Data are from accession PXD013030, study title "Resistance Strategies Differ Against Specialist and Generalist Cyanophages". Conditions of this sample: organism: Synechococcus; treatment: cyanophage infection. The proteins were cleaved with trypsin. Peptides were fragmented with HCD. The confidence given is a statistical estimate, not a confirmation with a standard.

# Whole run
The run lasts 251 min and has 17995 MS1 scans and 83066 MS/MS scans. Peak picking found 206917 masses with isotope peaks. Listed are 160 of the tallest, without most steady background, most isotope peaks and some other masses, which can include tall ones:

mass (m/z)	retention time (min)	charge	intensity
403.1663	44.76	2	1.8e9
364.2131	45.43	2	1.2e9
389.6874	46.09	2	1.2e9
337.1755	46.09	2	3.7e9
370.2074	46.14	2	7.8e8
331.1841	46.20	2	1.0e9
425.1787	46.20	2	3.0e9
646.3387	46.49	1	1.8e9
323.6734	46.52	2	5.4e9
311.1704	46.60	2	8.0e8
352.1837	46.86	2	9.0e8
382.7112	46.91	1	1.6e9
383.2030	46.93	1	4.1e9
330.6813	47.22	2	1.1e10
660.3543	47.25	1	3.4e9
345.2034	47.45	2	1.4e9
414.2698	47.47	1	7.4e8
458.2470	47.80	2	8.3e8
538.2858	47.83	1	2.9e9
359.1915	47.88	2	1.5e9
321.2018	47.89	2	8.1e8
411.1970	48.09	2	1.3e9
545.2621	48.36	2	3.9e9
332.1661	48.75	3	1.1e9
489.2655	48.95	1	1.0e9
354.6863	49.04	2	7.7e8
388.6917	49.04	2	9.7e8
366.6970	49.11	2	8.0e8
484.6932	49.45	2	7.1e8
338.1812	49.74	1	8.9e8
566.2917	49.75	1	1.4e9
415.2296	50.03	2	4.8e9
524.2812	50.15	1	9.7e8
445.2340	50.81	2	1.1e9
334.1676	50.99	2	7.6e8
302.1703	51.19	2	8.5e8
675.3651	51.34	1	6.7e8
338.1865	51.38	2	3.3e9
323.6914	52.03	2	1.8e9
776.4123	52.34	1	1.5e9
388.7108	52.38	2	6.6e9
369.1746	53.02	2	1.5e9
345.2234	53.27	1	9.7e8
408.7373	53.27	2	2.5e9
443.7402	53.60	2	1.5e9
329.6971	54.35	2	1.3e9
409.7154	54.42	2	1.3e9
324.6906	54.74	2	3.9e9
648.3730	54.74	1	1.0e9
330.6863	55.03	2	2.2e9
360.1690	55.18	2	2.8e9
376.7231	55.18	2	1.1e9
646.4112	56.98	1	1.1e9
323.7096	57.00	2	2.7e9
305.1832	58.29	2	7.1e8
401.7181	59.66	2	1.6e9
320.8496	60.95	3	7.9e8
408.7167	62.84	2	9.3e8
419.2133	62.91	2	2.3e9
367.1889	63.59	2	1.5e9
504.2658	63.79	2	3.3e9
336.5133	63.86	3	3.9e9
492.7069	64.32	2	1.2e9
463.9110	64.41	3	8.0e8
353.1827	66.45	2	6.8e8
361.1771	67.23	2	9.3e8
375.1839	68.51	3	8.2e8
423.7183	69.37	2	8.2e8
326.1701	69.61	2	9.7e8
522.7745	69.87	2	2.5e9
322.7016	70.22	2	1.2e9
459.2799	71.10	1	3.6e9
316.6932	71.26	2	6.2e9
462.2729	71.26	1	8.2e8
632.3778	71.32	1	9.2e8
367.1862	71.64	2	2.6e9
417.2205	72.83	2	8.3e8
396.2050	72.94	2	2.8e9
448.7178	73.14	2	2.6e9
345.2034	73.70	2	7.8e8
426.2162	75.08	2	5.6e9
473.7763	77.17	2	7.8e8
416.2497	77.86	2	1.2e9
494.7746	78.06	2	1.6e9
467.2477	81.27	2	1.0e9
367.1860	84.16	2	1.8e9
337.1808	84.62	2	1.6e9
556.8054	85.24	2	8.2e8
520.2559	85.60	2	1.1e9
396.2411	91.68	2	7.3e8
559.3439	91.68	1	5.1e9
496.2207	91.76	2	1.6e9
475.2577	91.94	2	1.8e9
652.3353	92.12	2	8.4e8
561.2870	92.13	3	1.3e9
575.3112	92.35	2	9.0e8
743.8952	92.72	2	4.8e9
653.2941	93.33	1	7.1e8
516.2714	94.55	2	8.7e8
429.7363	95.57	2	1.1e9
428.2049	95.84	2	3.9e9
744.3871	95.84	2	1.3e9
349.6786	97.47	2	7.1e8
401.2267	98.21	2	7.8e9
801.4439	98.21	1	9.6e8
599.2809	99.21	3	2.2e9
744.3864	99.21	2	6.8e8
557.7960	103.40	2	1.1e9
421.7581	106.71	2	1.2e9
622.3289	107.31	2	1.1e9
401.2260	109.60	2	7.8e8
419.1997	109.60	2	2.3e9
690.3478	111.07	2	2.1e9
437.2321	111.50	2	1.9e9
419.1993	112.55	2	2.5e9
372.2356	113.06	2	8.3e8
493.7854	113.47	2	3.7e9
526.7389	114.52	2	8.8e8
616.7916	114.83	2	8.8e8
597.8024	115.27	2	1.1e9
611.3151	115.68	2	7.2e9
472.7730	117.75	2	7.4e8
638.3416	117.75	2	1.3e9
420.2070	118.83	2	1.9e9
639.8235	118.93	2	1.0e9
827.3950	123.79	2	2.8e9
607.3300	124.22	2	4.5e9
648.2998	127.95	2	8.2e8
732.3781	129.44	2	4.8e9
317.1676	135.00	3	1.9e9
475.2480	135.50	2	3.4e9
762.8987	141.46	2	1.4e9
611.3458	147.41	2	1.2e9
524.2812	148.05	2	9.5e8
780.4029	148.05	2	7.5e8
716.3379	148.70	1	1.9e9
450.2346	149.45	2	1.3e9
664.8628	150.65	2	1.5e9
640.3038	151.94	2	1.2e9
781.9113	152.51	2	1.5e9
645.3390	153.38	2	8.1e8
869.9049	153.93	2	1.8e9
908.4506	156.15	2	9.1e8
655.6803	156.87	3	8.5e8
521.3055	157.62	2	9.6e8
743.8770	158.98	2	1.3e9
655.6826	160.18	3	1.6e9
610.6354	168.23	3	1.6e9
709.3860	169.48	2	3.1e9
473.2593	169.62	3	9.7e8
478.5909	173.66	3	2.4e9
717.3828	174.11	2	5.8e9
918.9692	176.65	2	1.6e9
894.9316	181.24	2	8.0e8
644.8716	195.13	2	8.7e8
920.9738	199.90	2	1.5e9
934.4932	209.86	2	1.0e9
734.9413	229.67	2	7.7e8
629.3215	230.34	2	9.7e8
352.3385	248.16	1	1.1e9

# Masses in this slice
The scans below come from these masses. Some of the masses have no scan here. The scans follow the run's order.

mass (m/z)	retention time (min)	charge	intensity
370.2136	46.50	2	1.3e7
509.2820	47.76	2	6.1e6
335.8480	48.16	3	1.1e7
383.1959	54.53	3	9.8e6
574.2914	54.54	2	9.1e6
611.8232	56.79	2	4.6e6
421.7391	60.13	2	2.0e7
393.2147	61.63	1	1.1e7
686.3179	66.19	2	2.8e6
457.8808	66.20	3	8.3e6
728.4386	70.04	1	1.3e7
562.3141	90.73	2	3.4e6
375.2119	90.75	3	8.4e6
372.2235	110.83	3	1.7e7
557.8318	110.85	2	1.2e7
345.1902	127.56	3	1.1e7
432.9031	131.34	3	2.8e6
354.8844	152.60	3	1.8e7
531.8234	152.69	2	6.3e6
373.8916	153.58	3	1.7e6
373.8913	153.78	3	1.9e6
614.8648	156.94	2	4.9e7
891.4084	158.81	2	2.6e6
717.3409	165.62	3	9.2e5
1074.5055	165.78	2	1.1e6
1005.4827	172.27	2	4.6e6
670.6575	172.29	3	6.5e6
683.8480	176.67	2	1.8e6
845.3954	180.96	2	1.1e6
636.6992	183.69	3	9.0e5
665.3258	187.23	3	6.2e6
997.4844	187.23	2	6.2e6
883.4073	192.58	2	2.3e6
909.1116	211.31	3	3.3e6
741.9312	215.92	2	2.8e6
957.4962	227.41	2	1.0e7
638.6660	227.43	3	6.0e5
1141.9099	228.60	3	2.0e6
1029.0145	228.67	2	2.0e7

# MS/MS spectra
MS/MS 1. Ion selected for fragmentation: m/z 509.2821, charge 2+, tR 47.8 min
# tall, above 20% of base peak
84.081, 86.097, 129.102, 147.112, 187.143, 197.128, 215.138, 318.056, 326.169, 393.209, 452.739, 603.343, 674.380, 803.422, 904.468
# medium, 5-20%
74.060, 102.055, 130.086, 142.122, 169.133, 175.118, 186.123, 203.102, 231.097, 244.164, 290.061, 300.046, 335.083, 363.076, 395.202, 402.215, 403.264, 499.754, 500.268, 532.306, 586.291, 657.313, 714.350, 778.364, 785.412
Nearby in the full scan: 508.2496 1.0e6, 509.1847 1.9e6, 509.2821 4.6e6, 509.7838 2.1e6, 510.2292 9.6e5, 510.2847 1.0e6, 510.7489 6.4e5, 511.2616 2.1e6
Hits:
#1 LTEAAEK(+57.02)AK (likely)
Fragment matches: 147.112 y1 +K; 403.264 y3 +K(+57.02)A; 532.306 y4 +E; 603.343 y5 +A; 674.380 y6 +A; 803.422 y7 +E; 402.215 y7++; 904.468 y8 +T; 452.739 y8++; 215.138 b2 +LT; 129.102 y1-H2O; 130.086 y1-NH3; 785.412 y7-H2O; 393.209 y7-H2O++; 197.128 b2-H2O; 326.169 b3-H2O; 187.143 a2; 203.102 internal TE-CO; 231.097 internal TE; 74.060 immonium T; 84.081 immonium K-NH3; 86.097 immonium L/I; 102.055 immonium E

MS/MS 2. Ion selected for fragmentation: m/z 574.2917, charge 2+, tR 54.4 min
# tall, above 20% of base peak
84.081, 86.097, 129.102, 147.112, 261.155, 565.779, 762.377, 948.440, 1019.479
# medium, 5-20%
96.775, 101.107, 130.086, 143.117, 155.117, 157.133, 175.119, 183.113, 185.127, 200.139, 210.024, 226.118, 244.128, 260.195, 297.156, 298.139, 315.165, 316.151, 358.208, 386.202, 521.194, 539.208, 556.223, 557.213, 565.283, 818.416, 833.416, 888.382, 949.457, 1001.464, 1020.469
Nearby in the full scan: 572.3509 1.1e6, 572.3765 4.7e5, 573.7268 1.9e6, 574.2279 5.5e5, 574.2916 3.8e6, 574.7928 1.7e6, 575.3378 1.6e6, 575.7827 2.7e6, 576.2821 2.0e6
Hits:
#1 KADAPSGTC(+57.02)IK (near certain)
Fragment matches: 147.112 y1 +K; 260.195 y2 +I; 762.377 y7; 833.416 y8 +A; 948.440 y9 +D; 1019.479 y10 +A; 200.139 b2 +KA; 315.165 b3 +D; 386.202 b4 +A; 888.382 b9; 1001.464 b10 +I; 129.102 y1-H2O; 130.086 y1-NH3; 183.113 b2-NH3; 297.156 b3-H2O; 298.139 b3-NH3; 101.107 a1; 358.208 a4; 565.283 prec-H2O++; 565.779 prec-NH3++; 84.081 immonium K-NH3; 86.097 immonium L/I

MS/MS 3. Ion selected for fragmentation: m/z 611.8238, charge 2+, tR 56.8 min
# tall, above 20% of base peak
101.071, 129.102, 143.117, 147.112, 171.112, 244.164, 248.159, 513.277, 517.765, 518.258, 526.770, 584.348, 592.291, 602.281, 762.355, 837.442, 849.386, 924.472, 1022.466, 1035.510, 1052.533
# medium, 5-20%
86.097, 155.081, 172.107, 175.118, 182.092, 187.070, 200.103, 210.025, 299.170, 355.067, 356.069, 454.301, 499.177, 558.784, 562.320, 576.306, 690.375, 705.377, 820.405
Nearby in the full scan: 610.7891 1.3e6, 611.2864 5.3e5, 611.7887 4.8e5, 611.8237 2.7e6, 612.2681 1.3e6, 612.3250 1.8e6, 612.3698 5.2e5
Hits:
#1 AVQSFQK(+57.02)ETK (toss-up)
#2 AVQSFQKE(+57.02)TK (long shot)
The site of the modification is ambiguous.
Fragment matches, taking the likeliest candidate: 147.112 y1 +K; 248.159 y2 +T; 562.320 y4 +K(+57.02)E; 690.375 y5 +Q; 837.442 y6 +F; 924.472 y7 +S; 1052.533 y8 +Q; 526.770 y8++; 576.306 y9++ +V; 171.112 b2 +AV; 299.170 b3 +Q; 129.102 y1-H2O; 1035.510 y8-NH3; 517.765 y8-H2O++; 518.258 y8-NH3++; 143.117 a2; 101.071 immonium Q

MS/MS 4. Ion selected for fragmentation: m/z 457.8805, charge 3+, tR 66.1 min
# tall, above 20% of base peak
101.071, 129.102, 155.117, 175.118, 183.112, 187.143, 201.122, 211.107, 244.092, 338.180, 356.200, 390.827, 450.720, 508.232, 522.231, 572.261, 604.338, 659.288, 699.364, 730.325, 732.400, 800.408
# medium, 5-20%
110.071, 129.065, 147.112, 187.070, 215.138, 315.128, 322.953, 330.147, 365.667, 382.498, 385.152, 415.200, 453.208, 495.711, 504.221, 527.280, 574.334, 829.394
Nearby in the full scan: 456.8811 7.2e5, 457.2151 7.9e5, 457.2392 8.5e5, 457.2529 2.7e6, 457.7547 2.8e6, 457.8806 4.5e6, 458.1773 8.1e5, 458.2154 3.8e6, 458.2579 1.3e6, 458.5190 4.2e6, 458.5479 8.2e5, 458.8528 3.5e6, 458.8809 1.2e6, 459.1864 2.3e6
Hits:
#1 EVGADAVAHGC(+57.02)TGK (near certain)
Fragment matches: 147.112 y1 +K; 522.231 y5; 659.288 y6 +H; 330.147 y6++; 730.325 y7 +A; 365.667 y7++; 829.394 y8 +V; 415.200 y8++; 450.720 y9++ +A; 508.232 y10++ +D; 572.261 y12++ +GA; 129.102 y1-H2O; 504.221 y5-H2O; 211.107 b2-H2O; 201.122 a2; 101.071 internal GA-CO; 129.065 internal GA; 187.070 internal AD; 244.092 internal GAD; 315.128 internal GADA; 110.071 immonium H

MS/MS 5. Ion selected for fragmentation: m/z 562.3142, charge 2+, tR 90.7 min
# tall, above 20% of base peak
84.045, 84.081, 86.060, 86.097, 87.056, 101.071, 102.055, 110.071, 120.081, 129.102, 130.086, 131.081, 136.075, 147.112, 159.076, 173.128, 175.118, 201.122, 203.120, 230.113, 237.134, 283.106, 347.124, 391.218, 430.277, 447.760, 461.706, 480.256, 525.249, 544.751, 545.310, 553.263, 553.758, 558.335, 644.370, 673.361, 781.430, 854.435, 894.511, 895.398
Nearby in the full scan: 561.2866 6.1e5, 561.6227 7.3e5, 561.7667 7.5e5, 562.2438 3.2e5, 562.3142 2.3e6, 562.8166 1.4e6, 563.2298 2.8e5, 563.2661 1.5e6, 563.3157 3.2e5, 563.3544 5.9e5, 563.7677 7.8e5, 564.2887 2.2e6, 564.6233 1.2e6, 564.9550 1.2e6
Hits:
#1 TQIHVN(+0.98)GVVR (near certain)
Fragment matches: 175.118 y1 +R; 430.277 y4 +GVV; 644.370 y6 +VN(+0.98); 781.430 y7 +H; 391.218 y7++; 894.511 y8 +I; 447.760 y8++; 230.113 b2 +TQ; 480.256 b4 +IH; 84.045 immonium Q-NH3; 86.097 immonium L/I; 101.071 immonium Q; 110.071 immonium H

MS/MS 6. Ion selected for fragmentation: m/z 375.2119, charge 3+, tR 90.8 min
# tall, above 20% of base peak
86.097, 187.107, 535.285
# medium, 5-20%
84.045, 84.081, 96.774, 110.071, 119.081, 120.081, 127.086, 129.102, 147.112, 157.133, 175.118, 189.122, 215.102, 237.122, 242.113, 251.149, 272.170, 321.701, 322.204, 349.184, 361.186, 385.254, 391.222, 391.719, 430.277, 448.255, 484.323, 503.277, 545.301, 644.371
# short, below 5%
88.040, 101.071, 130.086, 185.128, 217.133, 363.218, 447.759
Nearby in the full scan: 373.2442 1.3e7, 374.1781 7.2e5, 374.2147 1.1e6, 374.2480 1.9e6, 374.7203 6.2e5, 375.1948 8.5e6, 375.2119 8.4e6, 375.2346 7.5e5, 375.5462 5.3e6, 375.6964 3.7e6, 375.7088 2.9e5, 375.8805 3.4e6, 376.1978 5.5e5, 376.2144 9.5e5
The same neutral mass as scan 5, at another charge and at about the same time. Shared peaks include that scan's y1, y4, y6, y7++ and y8++.
Hits:
#1 TQIHVN(+0.98)GVVR (near certain)
Fragment matches: 175.118 y1 +R; 430.277 y4 +GVV; 545.301 y5 +N(+0.98); 644.371 y6 +V; 391.222 y7++ +H; 447.759 y8++ +I; 503.277 y9-NH3++; 84.045 immonium Q-NH3; 86.097 immonium L/I; 101.071 immonium Q; 110.071 immonium H

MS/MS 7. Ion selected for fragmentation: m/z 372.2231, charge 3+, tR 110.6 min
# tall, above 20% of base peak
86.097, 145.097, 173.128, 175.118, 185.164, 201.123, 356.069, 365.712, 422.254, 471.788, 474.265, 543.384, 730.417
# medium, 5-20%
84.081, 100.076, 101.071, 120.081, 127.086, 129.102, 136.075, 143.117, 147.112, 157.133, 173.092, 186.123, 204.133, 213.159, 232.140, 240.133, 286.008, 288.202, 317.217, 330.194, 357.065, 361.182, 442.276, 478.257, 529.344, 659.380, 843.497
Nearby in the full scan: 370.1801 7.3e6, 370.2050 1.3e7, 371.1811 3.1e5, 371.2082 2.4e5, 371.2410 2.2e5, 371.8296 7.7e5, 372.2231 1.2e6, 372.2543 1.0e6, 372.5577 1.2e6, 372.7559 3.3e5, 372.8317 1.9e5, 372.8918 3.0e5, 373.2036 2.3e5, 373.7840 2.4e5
Hits:
#1 ATVLAK(+57.02)IEGR (very likely)
Fragment matches: 175.118 y1 +R; 232.140 y2 +G; 361.182 y3 +E; 474.265 y4 +I; 659.380 y5 +K(+57.02); 330.194 y5++; 730.417 y6 +A; 365.712 y6++; 843.497 y7 +L; 422.254 y7++; 471.788 y8++ +V; 173.092 b2 +AT; 145.097 a2; 173.128 internal TV-CO; 185.164 internal VL-CO; 201.123 internal TV; 213.159 internal VL; 86.097 immonium L/I

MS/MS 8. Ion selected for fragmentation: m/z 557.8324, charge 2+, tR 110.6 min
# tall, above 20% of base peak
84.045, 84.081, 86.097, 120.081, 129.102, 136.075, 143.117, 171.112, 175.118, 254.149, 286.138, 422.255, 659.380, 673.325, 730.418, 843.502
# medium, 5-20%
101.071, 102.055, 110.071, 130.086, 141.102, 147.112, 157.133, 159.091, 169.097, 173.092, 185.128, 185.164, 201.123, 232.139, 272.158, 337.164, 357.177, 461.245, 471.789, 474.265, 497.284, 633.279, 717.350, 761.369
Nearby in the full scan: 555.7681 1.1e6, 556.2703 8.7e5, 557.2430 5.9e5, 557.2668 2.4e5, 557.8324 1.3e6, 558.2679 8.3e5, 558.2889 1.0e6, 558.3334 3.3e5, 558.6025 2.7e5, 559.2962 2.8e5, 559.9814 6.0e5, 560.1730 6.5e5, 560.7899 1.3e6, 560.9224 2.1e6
The same neutral mass as scan 7, in a different charge state and at about the same time. Shared peaks include that scan's y1, y2, y4, y5, y6, y7, y7++ and y8++.
Hits:
#1 ATVLAK(+57.02)IEGR (very likely)
Fragment matches: 175.118 y1 +R; 232.139 y2 +G; 474.265 y4 +IE; 659.380 y5 +K(+57.02); 730.418 y6 +A; 843.502 y7 +L; 422.255 y7++; 471.789 y8++ +V; 173.092 b2 +AT; 272.158 b3 +V; 254.149 b3-H2O; 157.133 internal LA-CO; 185.128 internal LA; 201.123 internal TV; 84.045 immonium E-H2O; 86.097 immonium L/I; 102.055 immonium E

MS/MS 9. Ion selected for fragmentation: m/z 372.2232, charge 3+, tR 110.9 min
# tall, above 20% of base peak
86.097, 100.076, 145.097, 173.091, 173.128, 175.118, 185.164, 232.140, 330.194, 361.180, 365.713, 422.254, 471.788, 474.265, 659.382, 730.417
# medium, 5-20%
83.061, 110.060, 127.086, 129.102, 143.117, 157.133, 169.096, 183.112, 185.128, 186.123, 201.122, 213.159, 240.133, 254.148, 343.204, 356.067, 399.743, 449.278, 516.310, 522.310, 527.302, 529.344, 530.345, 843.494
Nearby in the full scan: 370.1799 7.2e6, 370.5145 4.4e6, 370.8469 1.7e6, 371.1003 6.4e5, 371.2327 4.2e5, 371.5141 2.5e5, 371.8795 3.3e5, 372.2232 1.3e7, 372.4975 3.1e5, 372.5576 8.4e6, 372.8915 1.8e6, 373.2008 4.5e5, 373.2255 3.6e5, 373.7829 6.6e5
The same precursor as scan 7 and at about the same time. Shared peaks include scan 7's y4, y5, y5++, y6, y6++, y7, y7++ and y8++.
Hits:
#1 ATVLAK(+57.02)IEGR (very likely)
Fragment matches: 175.118 y1 +R; 232.140 y2 +G; 361.180 y3 +E; 474.265 y4 +I; 659.382 y5 +K(+57.02); 330.194 y5++; 730.417 y6 +A; 365.713 y6++; 843.494 y7 +L; 422.254 y7++; 471.788 y8++ +V; 522.310 y9++ +T; 173.091 b2 +AT; 254.148 b3-H2O; 145.097 a2; 157.133 internal LA-CO; 173.128 internal TV-CO; 183.112 internal TV-H2O; 185.128 internal LA; 185.164 internal VL-CO; 201.122 internal TV; 213.159 internal VL; 86.097 immonium L/I

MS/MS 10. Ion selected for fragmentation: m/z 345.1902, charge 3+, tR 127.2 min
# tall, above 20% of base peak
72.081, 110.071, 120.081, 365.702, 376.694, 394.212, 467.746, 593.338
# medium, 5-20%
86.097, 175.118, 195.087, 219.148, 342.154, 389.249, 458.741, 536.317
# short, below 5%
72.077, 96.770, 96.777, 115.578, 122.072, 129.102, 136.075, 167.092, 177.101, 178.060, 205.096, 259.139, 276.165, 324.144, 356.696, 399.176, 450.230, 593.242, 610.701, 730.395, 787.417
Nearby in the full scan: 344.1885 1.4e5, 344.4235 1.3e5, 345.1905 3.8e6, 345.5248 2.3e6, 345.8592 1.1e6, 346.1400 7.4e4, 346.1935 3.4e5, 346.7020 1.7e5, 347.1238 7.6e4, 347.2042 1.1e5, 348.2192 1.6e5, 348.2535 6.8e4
Hits:
#1 VFGHGFLTR (near certain)
Fragment matches: 175.118 y1 +R; 276.165 y2 +T; 389.249 y3 +L; 536.317 y4 +F; 593.338 y5 +G; 730.395 y6 +H; 365.702 y6++; 787.417 y7 +G; 394.212 y7++; 467.746 y8++ +F; 259.139 y2-NH3; 356.696 y6-H2O++; 458.741 y8-H2O++; 219.148 a2; 167.092 internal GH-CO; 177.101 internal FG-CO; 195.087 internal GH; 205.096 internal FG; 342.154 internal FGH; 399.176 internal FGHG; 72.081 immonium V; 86.097 immonium L/I; 110.071 immonium H; 120.081 immonium F

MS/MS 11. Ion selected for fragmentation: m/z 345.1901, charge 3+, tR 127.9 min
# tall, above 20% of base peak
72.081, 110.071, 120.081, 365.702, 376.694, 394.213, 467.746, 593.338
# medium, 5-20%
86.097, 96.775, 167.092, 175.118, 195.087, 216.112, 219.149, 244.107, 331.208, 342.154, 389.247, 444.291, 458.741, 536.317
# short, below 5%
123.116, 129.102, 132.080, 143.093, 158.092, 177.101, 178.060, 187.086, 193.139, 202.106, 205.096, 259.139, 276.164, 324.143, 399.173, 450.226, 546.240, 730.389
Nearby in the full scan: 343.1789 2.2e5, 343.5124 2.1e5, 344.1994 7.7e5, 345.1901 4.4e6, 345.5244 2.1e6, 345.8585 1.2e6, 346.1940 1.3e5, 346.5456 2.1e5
The same precursor as scan 10. The peaks in common include that scan's y2, y3, y4, y5, y6, y6++, y7++ and y8++.
Hits:
#1 VFGHGFLTR (near certain)
Fragment matches: 175.118 y1 +R; 276.164 y2 +T; 389.247 y3 +L; 536.317 y4 +F; 593.338 y5 +G; 730.389 y6 +H; 365.702 y6++; 394.213 y7++ +G; 467.746 y8++ +F; 158.092 y1-NH3; 259.139 y2-NH3; 458.741 y8-H2O++; 219.149 a2; 167.092 internal GH-CO; 177.101 internal FG-CO; 195.087 internal GH; 205.096 internal FG; 342.154 internal FGH; 399.173 internal FGHG; 72.081 immonium V; 86.097 immonium L/I; 110.071 immonium H; 120.081 immonium F

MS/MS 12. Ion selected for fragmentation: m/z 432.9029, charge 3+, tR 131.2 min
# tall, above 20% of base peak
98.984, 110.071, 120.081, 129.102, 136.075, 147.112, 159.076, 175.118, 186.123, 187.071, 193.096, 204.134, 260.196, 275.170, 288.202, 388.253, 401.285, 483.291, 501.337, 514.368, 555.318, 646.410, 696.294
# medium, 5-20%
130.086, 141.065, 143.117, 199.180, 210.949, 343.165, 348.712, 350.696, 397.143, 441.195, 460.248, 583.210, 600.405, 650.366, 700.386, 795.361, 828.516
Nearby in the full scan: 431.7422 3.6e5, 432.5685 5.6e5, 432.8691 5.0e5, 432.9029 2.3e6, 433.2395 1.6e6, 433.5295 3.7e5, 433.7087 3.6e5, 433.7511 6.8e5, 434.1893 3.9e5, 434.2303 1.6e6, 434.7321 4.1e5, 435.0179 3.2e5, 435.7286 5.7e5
Hits:
#1 DAGSHDLVLIAGK via the M+1 peak (near certain)
Fragment matches: 147.112 y1 +K; 204.134 y2 +G; 275.170 y3 +A; 388.253 y4 +I; 501.337 y5 +L; 600.405 y6 +V; 828.516 y8 +DL; 483.291 y9++ +H; 555.318 y11++ +GS; 187.071 b2 +DA; 583.210 b6; 696.294 b7 +L; 795.361 b8 +V; 129.102 y1-H2O; 130.086 y1-NH3; 186.123 y2-H2O; 159.076 a2; 397.143 internal GSHD; 110.071 immonium H

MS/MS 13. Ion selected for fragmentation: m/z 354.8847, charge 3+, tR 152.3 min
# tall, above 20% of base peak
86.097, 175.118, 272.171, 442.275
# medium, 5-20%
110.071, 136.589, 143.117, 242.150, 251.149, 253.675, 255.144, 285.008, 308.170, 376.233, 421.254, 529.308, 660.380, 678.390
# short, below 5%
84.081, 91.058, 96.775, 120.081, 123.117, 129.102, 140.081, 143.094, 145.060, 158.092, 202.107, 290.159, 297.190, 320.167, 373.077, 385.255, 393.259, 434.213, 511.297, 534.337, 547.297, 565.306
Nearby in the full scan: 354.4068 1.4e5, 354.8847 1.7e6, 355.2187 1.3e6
Hits:
#1 GLHLLSGLPR (near certain)
Fragment matches: 175.118 y1 +R; 272.171 y2 +P; 136.589 y2++; 385.255 y3 +L; 442.275 y4 +G; 529.308 y5 +S; 308.170 b3 +GLH; 421.254 b4 +L; 534.337 b5 +L; 678.390 b7 +SG; 158.092 y1-NH3; 255.144 y2-NH3; 511.297 y5-H2O; 290.159 b3-H2O; 660.380 b7-H2O; 143.117 a2; 393.259 a4; 145.060 internal SG; 251.149 internal LH; 86.097 immonium L/I; 110.071 immonium H

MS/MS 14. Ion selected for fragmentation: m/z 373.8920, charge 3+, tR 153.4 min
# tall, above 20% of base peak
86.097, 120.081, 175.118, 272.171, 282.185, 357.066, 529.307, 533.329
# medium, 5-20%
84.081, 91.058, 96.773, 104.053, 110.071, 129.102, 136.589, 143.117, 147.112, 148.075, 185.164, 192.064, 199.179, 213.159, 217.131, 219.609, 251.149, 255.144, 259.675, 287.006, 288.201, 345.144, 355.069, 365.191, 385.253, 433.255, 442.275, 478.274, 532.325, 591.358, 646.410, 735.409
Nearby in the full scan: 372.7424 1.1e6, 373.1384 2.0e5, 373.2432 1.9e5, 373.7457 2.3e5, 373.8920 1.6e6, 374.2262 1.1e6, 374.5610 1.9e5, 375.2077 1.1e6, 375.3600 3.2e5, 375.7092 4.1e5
Compared with scan 13, the neutral mass is about 57.02 Da heavier. The peaks in common include that scan's y1, y2, y2++, y3, y4 and y5. Shifted by that mass: that scan's b3 to 365.191, b4 to 478.274, b5 to 591.358, b7 to 735.409.
Hits:
#1 (+57.02)-GLHLLSGLPR (toss-up)
#2 GLH(+57.02)LLSGLPR (long shot)
The site of the modification is ambiguous.
Fragment matches, taking the likeliest candidate: 175.118 y1 +R; 272.171 y2 +P; 136.589 y2++; 385.253 y3 +L; 442.275 y4 +G; 529.307 y5 +S; 365.191 b3 +(+57.02)-GLH; 478.274 b4 +L; 591.358 b5 +L; 735.409 b7 +SG; 255.144 y2-NH3; 251.149 internal LH; 86.097 immonium L/I; 110.071 immonium H

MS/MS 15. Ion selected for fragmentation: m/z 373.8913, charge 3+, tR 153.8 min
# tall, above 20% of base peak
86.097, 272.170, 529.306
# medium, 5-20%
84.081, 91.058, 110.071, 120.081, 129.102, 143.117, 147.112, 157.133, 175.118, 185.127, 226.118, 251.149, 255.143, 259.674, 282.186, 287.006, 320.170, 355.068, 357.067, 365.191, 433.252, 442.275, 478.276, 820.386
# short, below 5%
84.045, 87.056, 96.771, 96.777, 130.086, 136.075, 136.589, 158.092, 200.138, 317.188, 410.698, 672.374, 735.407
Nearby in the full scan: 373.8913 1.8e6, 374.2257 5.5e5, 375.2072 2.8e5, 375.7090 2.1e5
Against scan 13, the neutral mass is about 57.02 Da heavier. Recurring here: scan 13's y1, y2, y2++, y4 and y5. Moved by the same mass: that scan's b3 to 365.191, b4 to 478.276, b7 to 735.407.
Hits:
#1 (+57.02)-GLHLLSGLPR (toss-up)
#2 GLH(+57.02)LLSGLPR (long shot)
The site of the modification is ambiguous.
Fragment matches, taking the likeliest candidate: 175.118 y1 +R; 272.170 y2 +P; 136.589 y2++; 442.275 y4 +GL; 529.306 y5 +S; 365.191 b3 +(+57.02)-GLH; 478.276 b4 +L; 735.407 b7 +LSG; 158.092 y1-NH3; 255.143 y2-NH3; 87.056 a1; 200.138 a2; 251.149 internal LH; 86.097 immonium L/I; 110.071 immonium H

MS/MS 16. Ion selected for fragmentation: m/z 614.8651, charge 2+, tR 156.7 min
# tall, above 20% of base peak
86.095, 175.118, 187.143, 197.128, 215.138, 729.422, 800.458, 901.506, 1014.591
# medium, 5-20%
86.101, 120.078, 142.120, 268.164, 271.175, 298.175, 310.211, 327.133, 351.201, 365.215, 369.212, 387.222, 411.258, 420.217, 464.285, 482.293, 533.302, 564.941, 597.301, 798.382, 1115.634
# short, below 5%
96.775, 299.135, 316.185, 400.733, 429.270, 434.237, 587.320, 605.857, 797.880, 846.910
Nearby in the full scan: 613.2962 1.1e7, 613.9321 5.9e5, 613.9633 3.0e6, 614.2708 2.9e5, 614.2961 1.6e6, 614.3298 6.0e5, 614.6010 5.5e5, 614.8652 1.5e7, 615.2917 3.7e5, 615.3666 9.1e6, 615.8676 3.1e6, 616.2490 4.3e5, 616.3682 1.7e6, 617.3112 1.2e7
Hits:
#1 ITLTAPVLSSAR (near certain)
Fragment matches: 175.118 y1 +R; 420.217 y4 +SSA; 533.302 y5 +L; 729.422 y7 +PV; 365.215 y7++; 800.458 y8 +A; 400.733 y8++; 901.506 y9 +T; 1014.591 y10 +L; 1115.634 y11 +T; 215.138 b2 +IT; 429.270 b4 +LT; 197.128 b2-H2O; 310.211 b3-H2O; 411.258 b4-H2O; 482.293 b5-H2O; 187.143 a2; 605.857 prec-H2O++; 268.164 internal APV; 298.175 internal TLT-H2O; 316.185 internal TLT; 369.212 internal TAPV; 387.222 internal TLTA; 86.095 immonium L/I

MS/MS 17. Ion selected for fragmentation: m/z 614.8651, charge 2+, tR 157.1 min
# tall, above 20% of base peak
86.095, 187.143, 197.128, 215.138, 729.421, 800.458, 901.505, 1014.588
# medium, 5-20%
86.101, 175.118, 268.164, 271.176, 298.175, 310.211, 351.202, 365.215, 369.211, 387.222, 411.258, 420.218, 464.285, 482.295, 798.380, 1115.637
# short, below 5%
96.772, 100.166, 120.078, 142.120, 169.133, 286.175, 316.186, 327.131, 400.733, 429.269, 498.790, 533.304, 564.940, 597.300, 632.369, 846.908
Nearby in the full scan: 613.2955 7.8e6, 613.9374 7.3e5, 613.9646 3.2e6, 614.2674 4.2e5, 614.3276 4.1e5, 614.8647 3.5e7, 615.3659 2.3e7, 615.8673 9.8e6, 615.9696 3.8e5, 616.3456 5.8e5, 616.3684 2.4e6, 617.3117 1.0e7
The same precursor as scan 16 and at about the same time. Recurring here: that scan's y5, y7, y7++, y8, y8++, y9, y10 and y11.
Hits:
#1 ITLTAPVLSSAR (near certain)
Fragment matches: 175.118 y1 +R; 420.218 y4 +SSA; 533.304 y5 +L; 632.369 y6 +V; 729.421 y7 +P; 365.215 y7++; 800.458 y8 +A; 400.733 y8++; 901.505 y9 +T; 1014.588 y10 +L; 1115.637 y11 +T; 215.138 b2 +IT; 429.269 b4 +LT; 498.790 y10-H2O++; 197.128 b2-H2O; 310.211 b3-H2O; 411.258 b4-H2O; 482.295 b5-H2O; 187.143 a2; 268.164 internal APV; 286.175 internal LTA; 298.175 internal TLT-H2O; 316.186 internal TLT; 369.211 internal TAPV; 387.222 internal TLTA; 86.095 immonium L/I

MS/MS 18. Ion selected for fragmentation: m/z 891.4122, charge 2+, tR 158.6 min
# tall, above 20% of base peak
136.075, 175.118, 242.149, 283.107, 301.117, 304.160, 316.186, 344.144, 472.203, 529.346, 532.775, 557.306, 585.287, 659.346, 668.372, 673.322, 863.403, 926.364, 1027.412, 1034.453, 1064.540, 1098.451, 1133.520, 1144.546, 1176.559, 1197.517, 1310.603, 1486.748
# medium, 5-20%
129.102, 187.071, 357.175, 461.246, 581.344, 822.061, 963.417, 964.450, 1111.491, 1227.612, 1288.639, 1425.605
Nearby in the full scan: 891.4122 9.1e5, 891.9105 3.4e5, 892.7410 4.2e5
Hits:
#1 DDLQIVATC(+57.02)M(+15.99)SLDER (very likely)
Fragment matches: 175.118 y1 +R; 304.160 y2 +E; 926.364 y7; 1027.412 y8 +T; 1098.451 y9 +A; 1197.517 y10 +V; 1310.603 y11 +I; 344.144 b3 +DDL; 472.203 b4 +Q; 585.287 b5 +I; 963.417 y8-CH4SO; 1034.453 y9-CH4SO; 1133.520 y10-CH4SO; 357.175 internal DLQ

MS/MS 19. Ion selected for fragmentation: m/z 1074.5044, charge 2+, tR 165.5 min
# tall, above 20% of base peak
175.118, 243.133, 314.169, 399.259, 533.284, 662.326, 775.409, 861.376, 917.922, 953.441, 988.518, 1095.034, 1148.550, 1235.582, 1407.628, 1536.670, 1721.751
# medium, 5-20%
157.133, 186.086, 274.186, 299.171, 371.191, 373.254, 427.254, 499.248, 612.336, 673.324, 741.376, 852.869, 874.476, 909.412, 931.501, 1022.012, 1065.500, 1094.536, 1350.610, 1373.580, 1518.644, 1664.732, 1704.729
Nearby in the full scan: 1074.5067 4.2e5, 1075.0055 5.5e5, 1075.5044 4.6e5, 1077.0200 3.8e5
Hits:
#1 IEAIGQEGDSC(+57.02)GGVIEC(+57.02)VVR (near certain)
Fragment matches: 175.118 y1 +R; 274.186 y2 +V; 373.254 y3 +V; 533.284 y4 +C(+57.02); 662.326 y5 +E; 775.409 y6 +I; 874.476 y7 +V; 931.501 y8 +G; 988.518 y9 +G; 1148.550 y10 +C(+57.02); 1235.582 y11 +S; 1350.610 y12 +D; 1407.628 y13 +G; 1536.670 y14 +E; 1664.732 y15 +Q; 1721.751 y16 +G; 861.376 y16++; 917.922 y17++ +I; 953.441 y18++ +A; 243.133 b2 +IE; 314.169 b3 +A; 427.254 b4 +I; 612.336 b6 +GQ; 741.376 b7 +E; 1704.729 y16-NH3; 852.869 y16-NH3++; 909.412 y17-NH3++; 399.259 a4; 1065.500 prec-H2O++; 186.086 internal GQ; 299.171 internal IGQ; 371.191 internal EAIG

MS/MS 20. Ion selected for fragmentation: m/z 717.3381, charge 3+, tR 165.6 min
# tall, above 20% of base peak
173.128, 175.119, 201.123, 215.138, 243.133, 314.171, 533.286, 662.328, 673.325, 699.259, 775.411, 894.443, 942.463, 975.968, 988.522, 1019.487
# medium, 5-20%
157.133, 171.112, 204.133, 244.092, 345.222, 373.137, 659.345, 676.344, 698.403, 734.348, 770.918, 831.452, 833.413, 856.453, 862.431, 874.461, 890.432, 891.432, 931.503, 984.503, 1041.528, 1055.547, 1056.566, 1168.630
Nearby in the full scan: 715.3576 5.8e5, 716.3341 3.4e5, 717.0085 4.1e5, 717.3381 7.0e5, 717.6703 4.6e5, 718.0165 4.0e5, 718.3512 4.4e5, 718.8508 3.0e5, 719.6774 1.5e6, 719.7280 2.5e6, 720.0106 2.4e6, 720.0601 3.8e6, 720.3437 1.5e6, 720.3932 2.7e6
Hits:
#1 IEAIGQEGDSC(+57.02)GGVIEC(+57.02)VVR via the M+2 peak (likely)
#2 IEAIGQ(+0.98)EGDSC(+57.02)GGVIEC(+57.02)VVR via the M+1 peak (long shot)
Either deamidation, or the instrument picked a heavier isotope.
Fragment matches, taking the likeliest candidate: 175.119 y1 +R; 533.286 y4 +C(+57.02)VV; 662.328 y5 +E; 775.411 y6 +I; 931.503 y8 +GV; 988.522 y9 +G; 243.133 b2 +IE; 314.171 b3 +A; 215.138 a2; 171.112 internal IG

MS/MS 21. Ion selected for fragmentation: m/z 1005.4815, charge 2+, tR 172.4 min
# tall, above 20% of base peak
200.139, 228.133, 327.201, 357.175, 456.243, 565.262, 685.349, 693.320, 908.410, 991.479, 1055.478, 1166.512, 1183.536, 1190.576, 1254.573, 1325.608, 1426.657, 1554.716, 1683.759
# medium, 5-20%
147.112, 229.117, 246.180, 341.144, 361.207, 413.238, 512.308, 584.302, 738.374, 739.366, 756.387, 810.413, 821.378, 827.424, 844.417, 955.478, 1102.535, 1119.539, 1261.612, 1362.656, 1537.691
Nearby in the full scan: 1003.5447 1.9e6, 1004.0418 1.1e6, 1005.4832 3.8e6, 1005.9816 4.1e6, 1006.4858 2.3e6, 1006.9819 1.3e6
Hits:
#1 NLVEQTAAQFSQQGM(+15.99)DVK (near certain)
Fragment matches: 147.112 y1 +K; 246.180 y2 +V; 361.207 y3 +D; 565.262 y5 +GM(+15.99); 693.320 y6 +Q; 821.378 y7 +Q; 908.410 y8 +S; 1055.478 y9 +F; 1183.536 y10 +Q; 1254.573 y11 +A; 1325.608 y12 +A; 1426.657 y13 +T; 1554.716 y14 +Q; 1683.759 y15 +E; 228.133 b2 +NL; 327.201 b3 +V; 456.243 b4 +E; 584.302 b5 +Q; 685.349 b6 +T; 756.387 b7 +A; 827.424 b8 +A; 955.478 b9 +Q; 844.417 y8-CH4SO; 991.479 y9-CH4SO; 1119.539 y10-CH4SO; 1166.512 y10-NH3; 1190.576 y11-CH4SO; 1261.612 y12-CH4SO; 1362.656 y13-CH4SO; 1537.691 y14-NH3; 738.374 b7-H2O; 739.366 b7-NH3; 200.139 a2; 229.117 internal VE; 357.175 internal VEQ

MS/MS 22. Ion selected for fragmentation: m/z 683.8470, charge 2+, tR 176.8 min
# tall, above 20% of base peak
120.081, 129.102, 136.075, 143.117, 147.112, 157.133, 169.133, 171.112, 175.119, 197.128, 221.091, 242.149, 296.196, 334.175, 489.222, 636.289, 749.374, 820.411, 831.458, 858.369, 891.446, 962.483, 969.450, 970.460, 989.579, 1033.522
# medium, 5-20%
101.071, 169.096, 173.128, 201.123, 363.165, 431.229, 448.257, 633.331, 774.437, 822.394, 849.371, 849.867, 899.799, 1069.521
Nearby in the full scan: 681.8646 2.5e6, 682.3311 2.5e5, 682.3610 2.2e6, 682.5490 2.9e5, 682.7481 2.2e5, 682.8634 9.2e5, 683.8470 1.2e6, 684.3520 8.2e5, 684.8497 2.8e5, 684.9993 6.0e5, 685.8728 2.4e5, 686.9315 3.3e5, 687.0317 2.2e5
Hits:
#1 YGIAAAAIFPGC(+57.02)R (near certain)
Fragment matches: 175.119 y1 +R; 489.222 y4 +PGC(+57.02); 636.289 y5 +F; 749.374 y6 +I; 820.411 y7 +A; 891.446 y8 +A; 962.483 y9 +A; 1033.522 y10 +A; 221.091 b2 +YG; 334.175 b3 +I; 143.117 internal GI-CO; 171.112 internal GI; 242.149 internal GIA; 120.081 immonium F; 136.075 immonium Y

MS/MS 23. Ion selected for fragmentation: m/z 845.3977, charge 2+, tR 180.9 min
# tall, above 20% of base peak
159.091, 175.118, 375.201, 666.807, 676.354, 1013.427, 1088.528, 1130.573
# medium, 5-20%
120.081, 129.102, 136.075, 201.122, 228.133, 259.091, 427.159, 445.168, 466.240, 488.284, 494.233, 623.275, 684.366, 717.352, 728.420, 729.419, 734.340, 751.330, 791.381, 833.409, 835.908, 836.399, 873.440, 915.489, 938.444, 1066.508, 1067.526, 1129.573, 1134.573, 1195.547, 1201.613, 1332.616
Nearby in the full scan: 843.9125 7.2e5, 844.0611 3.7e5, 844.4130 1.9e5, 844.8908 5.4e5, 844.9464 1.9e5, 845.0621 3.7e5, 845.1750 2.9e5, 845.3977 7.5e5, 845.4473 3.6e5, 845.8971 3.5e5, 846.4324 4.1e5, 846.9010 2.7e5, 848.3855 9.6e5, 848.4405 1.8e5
Hits:
#1 GGIEHEQFDPWAFR via the M+1 peak (near certain)
Fragment matches: 175.118 y1 +R; 676.354 y5; 791.381 y6 +D; 938.444 y7 +F; 1066.508 y8 +Q; 1195.547 y9 +E; 1332.616 y10 +H; 666.807 y10++; 228.133 b3 +GGI; 494.233 b5 +EH; 623.275 b6 +E; 751.330 b7 +Q; 1013.427 b9 +FD; 466.240 a5; 120.081 immonium F; 159.091 immonium W

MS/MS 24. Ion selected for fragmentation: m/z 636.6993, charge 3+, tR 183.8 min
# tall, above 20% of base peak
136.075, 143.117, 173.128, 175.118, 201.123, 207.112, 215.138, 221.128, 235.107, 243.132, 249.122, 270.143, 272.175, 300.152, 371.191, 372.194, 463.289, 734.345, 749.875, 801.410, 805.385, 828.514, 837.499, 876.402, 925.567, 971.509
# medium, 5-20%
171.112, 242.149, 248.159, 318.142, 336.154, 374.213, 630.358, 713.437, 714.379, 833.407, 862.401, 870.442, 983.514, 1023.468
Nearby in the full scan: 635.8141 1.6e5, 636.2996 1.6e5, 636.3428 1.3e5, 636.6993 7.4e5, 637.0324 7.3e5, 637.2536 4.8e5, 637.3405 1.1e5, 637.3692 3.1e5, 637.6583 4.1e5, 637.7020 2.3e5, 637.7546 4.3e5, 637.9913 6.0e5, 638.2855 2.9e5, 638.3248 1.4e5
Hits:
#1 SFTFITK(+57.02)TPPASVLITK (long shot)
Fragment matches: 248.159 y2 +TK; 828.514 y8; 925.567 y9 +P; 463.289 y9++; 713.437 y13++; 837.499 y15++ +TF; 235.107 b2 +SF; 336.154 b3 +T; 983.514 b8; 318.142 b3-H2O; 207.112 a2

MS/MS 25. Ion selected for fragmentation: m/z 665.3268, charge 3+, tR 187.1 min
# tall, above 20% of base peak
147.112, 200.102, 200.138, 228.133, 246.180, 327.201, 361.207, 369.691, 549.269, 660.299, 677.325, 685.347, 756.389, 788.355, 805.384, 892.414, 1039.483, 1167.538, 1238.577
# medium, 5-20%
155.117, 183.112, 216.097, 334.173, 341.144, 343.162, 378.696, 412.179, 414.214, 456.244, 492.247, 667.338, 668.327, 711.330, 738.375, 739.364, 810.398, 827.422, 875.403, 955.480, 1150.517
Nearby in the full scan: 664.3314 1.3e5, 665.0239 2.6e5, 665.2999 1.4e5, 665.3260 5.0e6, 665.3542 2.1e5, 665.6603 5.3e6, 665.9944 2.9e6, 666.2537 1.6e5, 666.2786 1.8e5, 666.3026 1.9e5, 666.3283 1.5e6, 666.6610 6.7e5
Relative to scan 21, this peptide measures about 15.99 Da lighter. Recurring here: scan 21's b4, b6, b7, b8, b9, y1, y2 and y3. Shifted by that mass: scan 21's y5 to 549.269, y6 to 677.325, y7 to 805.384, y8 to 892.414, y9 to 1039.483.
Hits:
#1 NLVEQTAAQFSQQGMDVK (near certain)
Fragment matches: 147.112 y1 +K; 246.180 y2 +V; 361.207 y3 +D; 492.247 y4 +M; 549.269 y5 +G; 677.325 y6 +Q; 805.384 y7 +Q; 892.414 y8 +S; 1039.483 y9 +F; 1167.538 y10 +Q; 1238.577 y11 +A; 228.133 b2 +NL; 327.201 b3 +V; 456.244 b4 +E; 685.347 b6 +QT; 756.389 b7 +A; 827.422 b8 +A; 955.480 b9 +Q; 660.299 y6-NH3; 788.355 y7-NH3; 1150.517 y10-NH3; 667.338 b6-H2O; 668.327 b6-NH3; 738.375 b7-H2O; 739.364 b7-NH3; 810.398 b8-NH3; 200.138 a2; 200.102 internal AQ; 216.097 internal SQ

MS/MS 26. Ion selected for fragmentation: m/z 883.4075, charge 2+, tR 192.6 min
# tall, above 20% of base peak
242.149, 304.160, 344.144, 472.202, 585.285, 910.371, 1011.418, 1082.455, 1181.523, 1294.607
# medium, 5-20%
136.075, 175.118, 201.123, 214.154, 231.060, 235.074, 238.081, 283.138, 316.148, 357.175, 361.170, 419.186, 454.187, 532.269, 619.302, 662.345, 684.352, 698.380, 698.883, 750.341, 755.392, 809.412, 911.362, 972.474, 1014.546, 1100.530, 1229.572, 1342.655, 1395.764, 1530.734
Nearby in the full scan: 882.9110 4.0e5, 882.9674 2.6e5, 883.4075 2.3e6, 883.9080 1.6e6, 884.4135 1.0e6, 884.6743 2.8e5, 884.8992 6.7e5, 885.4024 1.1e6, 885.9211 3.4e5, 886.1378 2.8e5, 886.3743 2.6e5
Compared with scan 18, the neutral mass is about 16.01 Da lighter. The peaks in common include scan 18's b3, b4, b5, y1 and y2. Shifted by that mass: scan 18's y7 to 910.371, y8 to 1011.418, y9 to 1082.455, y10 to 1181.523, y11 to 1294.607.
Hits:
#1 DDLQIVATC(+57.02)MSLDER (near certain)
Fragment matches: 175.118 y1 +R; 304.160 y2 +E; 419.186 y3 +D; 532.269 y4 +L; 619.302 y5 +S; 750.341 y6 +M; 910.371 y7 +C(+57.02); 1011.418 y8 +T; 1082.455 y9 +A; 1181.523 y10 +V; 1294.607 y11 +I; 231.060 b2 +DD; 344.144 b3 +L; 472.202 b4 +Q; 585.285 b5 +I; 684.352 b6 +V; 755.392 b7 +A; 454.187 b4-H2O; 316.148 a3; 201.123 internal SL; 214.154 internal LQ-CO; 242.149 internal LQ; 357.175 internal DLQ

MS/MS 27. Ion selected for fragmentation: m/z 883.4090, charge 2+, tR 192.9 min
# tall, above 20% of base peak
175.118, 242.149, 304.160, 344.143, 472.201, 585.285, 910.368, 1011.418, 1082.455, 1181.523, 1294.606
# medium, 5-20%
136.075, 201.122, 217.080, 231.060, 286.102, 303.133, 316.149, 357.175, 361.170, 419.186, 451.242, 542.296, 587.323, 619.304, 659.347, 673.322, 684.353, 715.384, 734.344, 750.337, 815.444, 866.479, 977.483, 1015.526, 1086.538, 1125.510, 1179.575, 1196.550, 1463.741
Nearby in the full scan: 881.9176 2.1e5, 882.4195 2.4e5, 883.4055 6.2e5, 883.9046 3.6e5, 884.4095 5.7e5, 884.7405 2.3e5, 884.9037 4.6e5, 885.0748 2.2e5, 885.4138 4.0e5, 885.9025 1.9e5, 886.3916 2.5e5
The same precursor as scan 26 and at about the same time. Recurring here: scan 26's y3, y5, y6, y7, y8, y9, y10 and y11.
Hits:
#1 DDLQIVATC(+57.02)MSLDER (near certain)
Fragment matches: 175.118 y1 +R; 304.160 y2 +E; 419.186 y3 +D; 619.304 y5 +SL; 750.337 y6 +M; 910.368 y7 +C(+57.02); 1011.418 y8 +T; 1082.455 y9 +A; 1181.523 y10 +V; 1294.606 y11 +I; 231.060 b2 +DD; 344.143 b3 +L; 472.201 b4 +Q; 585.285 b5 +I; 684.353 b6 +V; 316.149 a3; 201.122 internal SL; 242.149 internal LQ; 357.175 internal DLQ

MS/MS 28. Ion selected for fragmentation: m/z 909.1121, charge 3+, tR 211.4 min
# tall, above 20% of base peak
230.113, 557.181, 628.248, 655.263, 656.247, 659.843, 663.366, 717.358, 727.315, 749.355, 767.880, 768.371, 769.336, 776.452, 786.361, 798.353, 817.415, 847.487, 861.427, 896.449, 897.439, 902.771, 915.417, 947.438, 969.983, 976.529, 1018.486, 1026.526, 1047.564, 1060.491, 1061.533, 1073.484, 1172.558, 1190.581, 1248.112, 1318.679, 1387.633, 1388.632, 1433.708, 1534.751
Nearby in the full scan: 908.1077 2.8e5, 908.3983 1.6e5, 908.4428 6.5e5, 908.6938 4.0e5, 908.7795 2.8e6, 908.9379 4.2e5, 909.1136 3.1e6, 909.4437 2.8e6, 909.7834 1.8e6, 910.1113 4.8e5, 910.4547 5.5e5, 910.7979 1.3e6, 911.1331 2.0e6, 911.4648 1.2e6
Hits:
#1 QTGGDDVLFGTVTN(+0.98)GDVAEAIESATKK via the M+1 peak (very likely)
Fragment matches: 663.366 y6; 776.452 y7 +I; 847.487 y8 +A; 976.529 y9 +E; 1047.564 y10 +A; 1318.679 y13 +GDV; 659.843 y13++; 1433.708 y14 +N(+0.98); 717.358 y14++; 1534.751 y15 +T; 767.880 y15++; 817.415 y16++ +V; 896.449 y18++ +GT; 969.983 y19++ +F; 1026.526 y20++ +L; 1248.112 y25++; 230.113 b2 +QT; 786.361 b8; 557.181 b6-NH3; 655.263 b7-H2O; 656.247 b7-NH3; 769.336 b8-NH3; 915.417 b9-H2O; 1073.484 b11-H2O; 1172.558 b12-H2O; 1388.632 b14-H2O; 902.771 prec-H2O+++

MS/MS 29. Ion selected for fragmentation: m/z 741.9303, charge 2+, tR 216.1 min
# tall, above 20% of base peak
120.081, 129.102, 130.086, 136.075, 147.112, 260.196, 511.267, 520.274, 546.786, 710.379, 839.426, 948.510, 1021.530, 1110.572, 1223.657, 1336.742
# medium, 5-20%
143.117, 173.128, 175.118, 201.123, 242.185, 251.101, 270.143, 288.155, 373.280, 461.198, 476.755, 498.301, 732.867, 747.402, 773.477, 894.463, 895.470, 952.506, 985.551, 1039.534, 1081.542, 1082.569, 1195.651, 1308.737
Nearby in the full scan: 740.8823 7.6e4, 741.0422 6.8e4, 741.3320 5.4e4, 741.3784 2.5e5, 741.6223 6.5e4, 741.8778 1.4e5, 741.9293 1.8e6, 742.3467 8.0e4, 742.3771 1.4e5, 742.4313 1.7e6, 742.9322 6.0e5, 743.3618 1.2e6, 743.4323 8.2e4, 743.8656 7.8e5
Hits:
#1 (+42.01)-VSIRPDEISAILK (near certain)
Fragment matches: 147.112 y1 +K; 260.196 y2 +L; 373.280 y3 +I; 773.477 y7; 985.551 y9 +PD; 498.301 b4; 710.379 b6 +PD; 839.426 b7 +E; 952.506 b8 +I; 476.755 b8++; 1039.534 b9 +S; 520.274 b9++; 1110.572 b10 +A; 1223.657 b11 +I; 1336.742 b12 +L; 129.102 y1-H2O; 130.086 y1-NH3; 242.185 y2-H2O; 1021.530 b9-H2O; 511.267 b9-H2O++; 546.786 b10-H2O++; 201.123 a2

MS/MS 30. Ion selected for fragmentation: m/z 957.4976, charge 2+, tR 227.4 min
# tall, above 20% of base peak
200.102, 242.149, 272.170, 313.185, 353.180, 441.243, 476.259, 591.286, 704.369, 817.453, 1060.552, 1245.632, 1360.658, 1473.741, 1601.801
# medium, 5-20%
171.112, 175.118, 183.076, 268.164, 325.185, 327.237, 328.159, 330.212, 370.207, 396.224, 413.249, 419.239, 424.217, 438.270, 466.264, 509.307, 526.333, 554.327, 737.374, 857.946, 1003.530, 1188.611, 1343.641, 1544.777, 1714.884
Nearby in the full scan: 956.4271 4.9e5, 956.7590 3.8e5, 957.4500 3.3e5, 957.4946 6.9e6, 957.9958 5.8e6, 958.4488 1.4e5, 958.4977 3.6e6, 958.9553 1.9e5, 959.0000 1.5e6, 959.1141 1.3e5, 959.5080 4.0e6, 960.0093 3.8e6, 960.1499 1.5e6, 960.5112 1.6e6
Hits:
#1 AQLGALN(+0.98)GQGWLLDGFPR (near certain)
Fragment matches: 175.118 y1 +R; 272.170 y2 +P; 419.239 y3 +F; 476.259 y4 +G; 591.286 y5 +D; 704.369 y6 +L; 817.453 y7 +L; 1003.530 y8 +W; 1060.552 y9 +G; 1188.611 y10 +Q; 1245.632 y11 +G; 1360.658 y12 +N(+0.98); 1473.741 y13 +L; 737.374 y13++; 1544.777 y14 +A; 1601.801 y15 +G; 1714.884 y16 +L; 857.946 y16++; 200.102 b2 +AQ; 313.185 b3 +L; 370.207 b4 +G; 441.243 b5 +A; 554.327 b6 +L; 1343.641 y12-NH3; 183.076 b2-NH3; 353.180 b4-NH3; 424.217 b5-NH3; 413.249 a5; 526.333 a6; 171.112 internal LG; 242.149 internal QL

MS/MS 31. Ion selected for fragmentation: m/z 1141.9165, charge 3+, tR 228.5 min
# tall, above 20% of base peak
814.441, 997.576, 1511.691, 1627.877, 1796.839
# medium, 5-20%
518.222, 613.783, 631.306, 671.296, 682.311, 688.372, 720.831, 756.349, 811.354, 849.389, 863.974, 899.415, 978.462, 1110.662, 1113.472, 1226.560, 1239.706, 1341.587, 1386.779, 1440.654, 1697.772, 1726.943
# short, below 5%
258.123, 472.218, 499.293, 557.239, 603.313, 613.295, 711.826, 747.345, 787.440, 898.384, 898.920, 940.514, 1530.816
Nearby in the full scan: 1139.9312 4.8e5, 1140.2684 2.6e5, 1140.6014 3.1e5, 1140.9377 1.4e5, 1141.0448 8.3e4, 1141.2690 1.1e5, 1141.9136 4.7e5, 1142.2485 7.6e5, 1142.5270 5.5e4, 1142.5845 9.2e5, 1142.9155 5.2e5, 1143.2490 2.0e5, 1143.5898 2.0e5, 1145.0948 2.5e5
Hits:
#1 HGVDTTAESSQLDVAWVPGSFELPLVSQNLAR (very likely)
Fragment matches: 688.372 y6; 787.440 y7 +V; 997.576 y9 +PL; 499.293 y9++; 1110.662 y10 +L; 1239.706 y11 +E; 1386.779 y12 +F; 1530.816 y14 +GS; 1627.877 y15 +P; 814.441 y15++; 1726.943 y16 +V; 863.974 y16++; 682.311 b7; 811.354 b8 +E; 898.384 b9 +S; 1113.472 b11 +SQ; 557.239 b11++; 1226.560 b12 +L; 613.783 b12++; 1341.587 b13 +D; 671.296 b13++; 1440.654 b14 +V; 720.831 b14++; 1511.691 b15 +A; 756.349 b15++; 1697.772 b16 +W; 849.389 b16++; 1796.839 b17 +V; 898.920 b17++; 711.826 b14-H2O++; 747.345 b15-H2O++; 258.123 internal AW; 472.218 internal DVAW; 518.222 internal PGSFE; 631.306 internal PGSFEL; 899.415 b17++ 13C

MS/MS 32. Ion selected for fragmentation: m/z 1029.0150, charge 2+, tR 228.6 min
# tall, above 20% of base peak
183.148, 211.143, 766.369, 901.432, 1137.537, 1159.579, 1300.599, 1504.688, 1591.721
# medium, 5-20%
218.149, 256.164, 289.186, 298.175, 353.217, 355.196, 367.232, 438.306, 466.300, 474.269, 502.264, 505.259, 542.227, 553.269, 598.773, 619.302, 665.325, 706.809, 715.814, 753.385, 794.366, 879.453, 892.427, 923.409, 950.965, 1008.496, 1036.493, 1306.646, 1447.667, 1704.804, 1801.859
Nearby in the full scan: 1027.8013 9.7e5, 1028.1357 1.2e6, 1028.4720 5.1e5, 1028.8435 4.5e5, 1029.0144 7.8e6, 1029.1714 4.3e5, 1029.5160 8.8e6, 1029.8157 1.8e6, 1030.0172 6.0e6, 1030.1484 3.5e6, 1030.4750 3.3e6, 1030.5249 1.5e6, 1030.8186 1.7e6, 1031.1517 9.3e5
Hits:
#1 VGVPISGFYEEIFNTDAAK (near certain)
Fragment matches: 218.149 y2 +AK; 289.186 y3 +A; 505.259 y5 +TD; 619.302 y6 +N; 766.369 y7 +F; 879.453 y8 +I; 1008.496 y9 +E; 1137.537 y10 +E; 1300.599 y11 +Y; 1447.667 y12 +F; 1504.688 y13 +G; 1591.721 y14 +S; 1704.804 y15 +I; 1801.859 y16 +P; 901.432 y16++; 950.965 y17++ +V; 256.164 b3 +VGV; 353.217 b4 +P; 466.300 b5 +I; 892.427 y16-H2O++; 438.306 a5; 183.148 internal PI-CO; 211.143 internal PI; 298.175 internal PIS; 355.196 internal PISG; 367.232 internal GVPI; 502.264 internal PISGF; 665.325 internal PISGFY

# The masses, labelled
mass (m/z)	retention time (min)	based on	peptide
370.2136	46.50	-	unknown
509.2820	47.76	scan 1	LTEAAEK(+57.02)AK (uncertain)
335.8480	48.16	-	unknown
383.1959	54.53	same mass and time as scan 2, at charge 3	KADAPSGTC(+57.02)IK
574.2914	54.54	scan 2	KADAPSGTC(+57.02)IK
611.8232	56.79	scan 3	AVQSFQK(+57.02)ETK (uncertain)
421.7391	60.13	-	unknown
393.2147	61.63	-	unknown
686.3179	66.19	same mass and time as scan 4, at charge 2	EVGADAVAHGC(+57.02)TGK
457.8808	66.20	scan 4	EVGADAVAHGC(+57.02)TGK
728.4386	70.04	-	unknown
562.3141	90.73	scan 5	TQIHVN(+0.98)GVVR
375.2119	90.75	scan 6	TQIHVN(+0.98)GVVR
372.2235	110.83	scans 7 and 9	ATVLAK(+57.02)IEGR
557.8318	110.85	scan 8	ATVLAK(+57.02)IEGR
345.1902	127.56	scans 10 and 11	VFGHGFLTR
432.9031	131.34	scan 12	DAGSHDLVLIAGK via the M+1 peak
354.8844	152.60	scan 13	GLHLLSGLPR
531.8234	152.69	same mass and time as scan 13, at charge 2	GLHLLSGLPR
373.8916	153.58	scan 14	(+57.02)-GLHLLSGLPR (uncertain)
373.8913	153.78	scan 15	(+57.02)-GLHLLSGLPR (uncertain)
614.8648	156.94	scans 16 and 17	ITLTAPVLSSAR
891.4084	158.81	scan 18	DDLQIVATC(+57.02)M(+15.99)SLDER
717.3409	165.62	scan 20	IEAIGQEGDSC(+57.02)GGVIEC(+57.02)VVR via the M+2 peak (uncertain)
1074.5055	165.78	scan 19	IEAIGQEGDSC(+57.02)GGVIEC(+57.02)VVR
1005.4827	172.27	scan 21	NLVEQTAAQFSQQGM(+15.99)DVK
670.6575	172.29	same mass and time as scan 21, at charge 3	NLVEQTAAQFSQQGM(+15.99)DVK
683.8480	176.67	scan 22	YGIAAAAIFPGC(+57.02)R
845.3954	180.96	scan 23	GGIEHEQFDPWAFR via the M+1 peak
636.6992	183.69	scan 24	SFTFITK(+57.02)TPPASVLITK (only a guess)
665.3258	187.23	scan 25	NLVEQTAAQFSQQGMDVK
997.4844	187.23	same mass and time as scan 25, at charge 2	NLVEQTAAQFSQQGMDVK
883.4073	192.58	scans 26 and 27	DDLQIVATC(+57.02)MSLDER
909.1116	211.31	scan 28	QTGGDDVLFGTVTN(+0.98)GDVAEAIESATKK via the M+1 peak
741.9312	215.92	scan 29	(+42.01)-VSIRPDEISAILK
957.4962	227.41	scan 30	AQLGALN(+0.98)GQGWLLDGFPR
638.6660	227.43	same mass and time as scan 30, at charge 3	AQLGALN(+0.98)GQGWLLDGFPR
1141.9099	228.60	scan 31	HGVDTTAESSQLDVAWVPGSFELPLVSQNLAR
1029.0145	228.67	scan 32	VGVPISGFYEEIFNTDAAK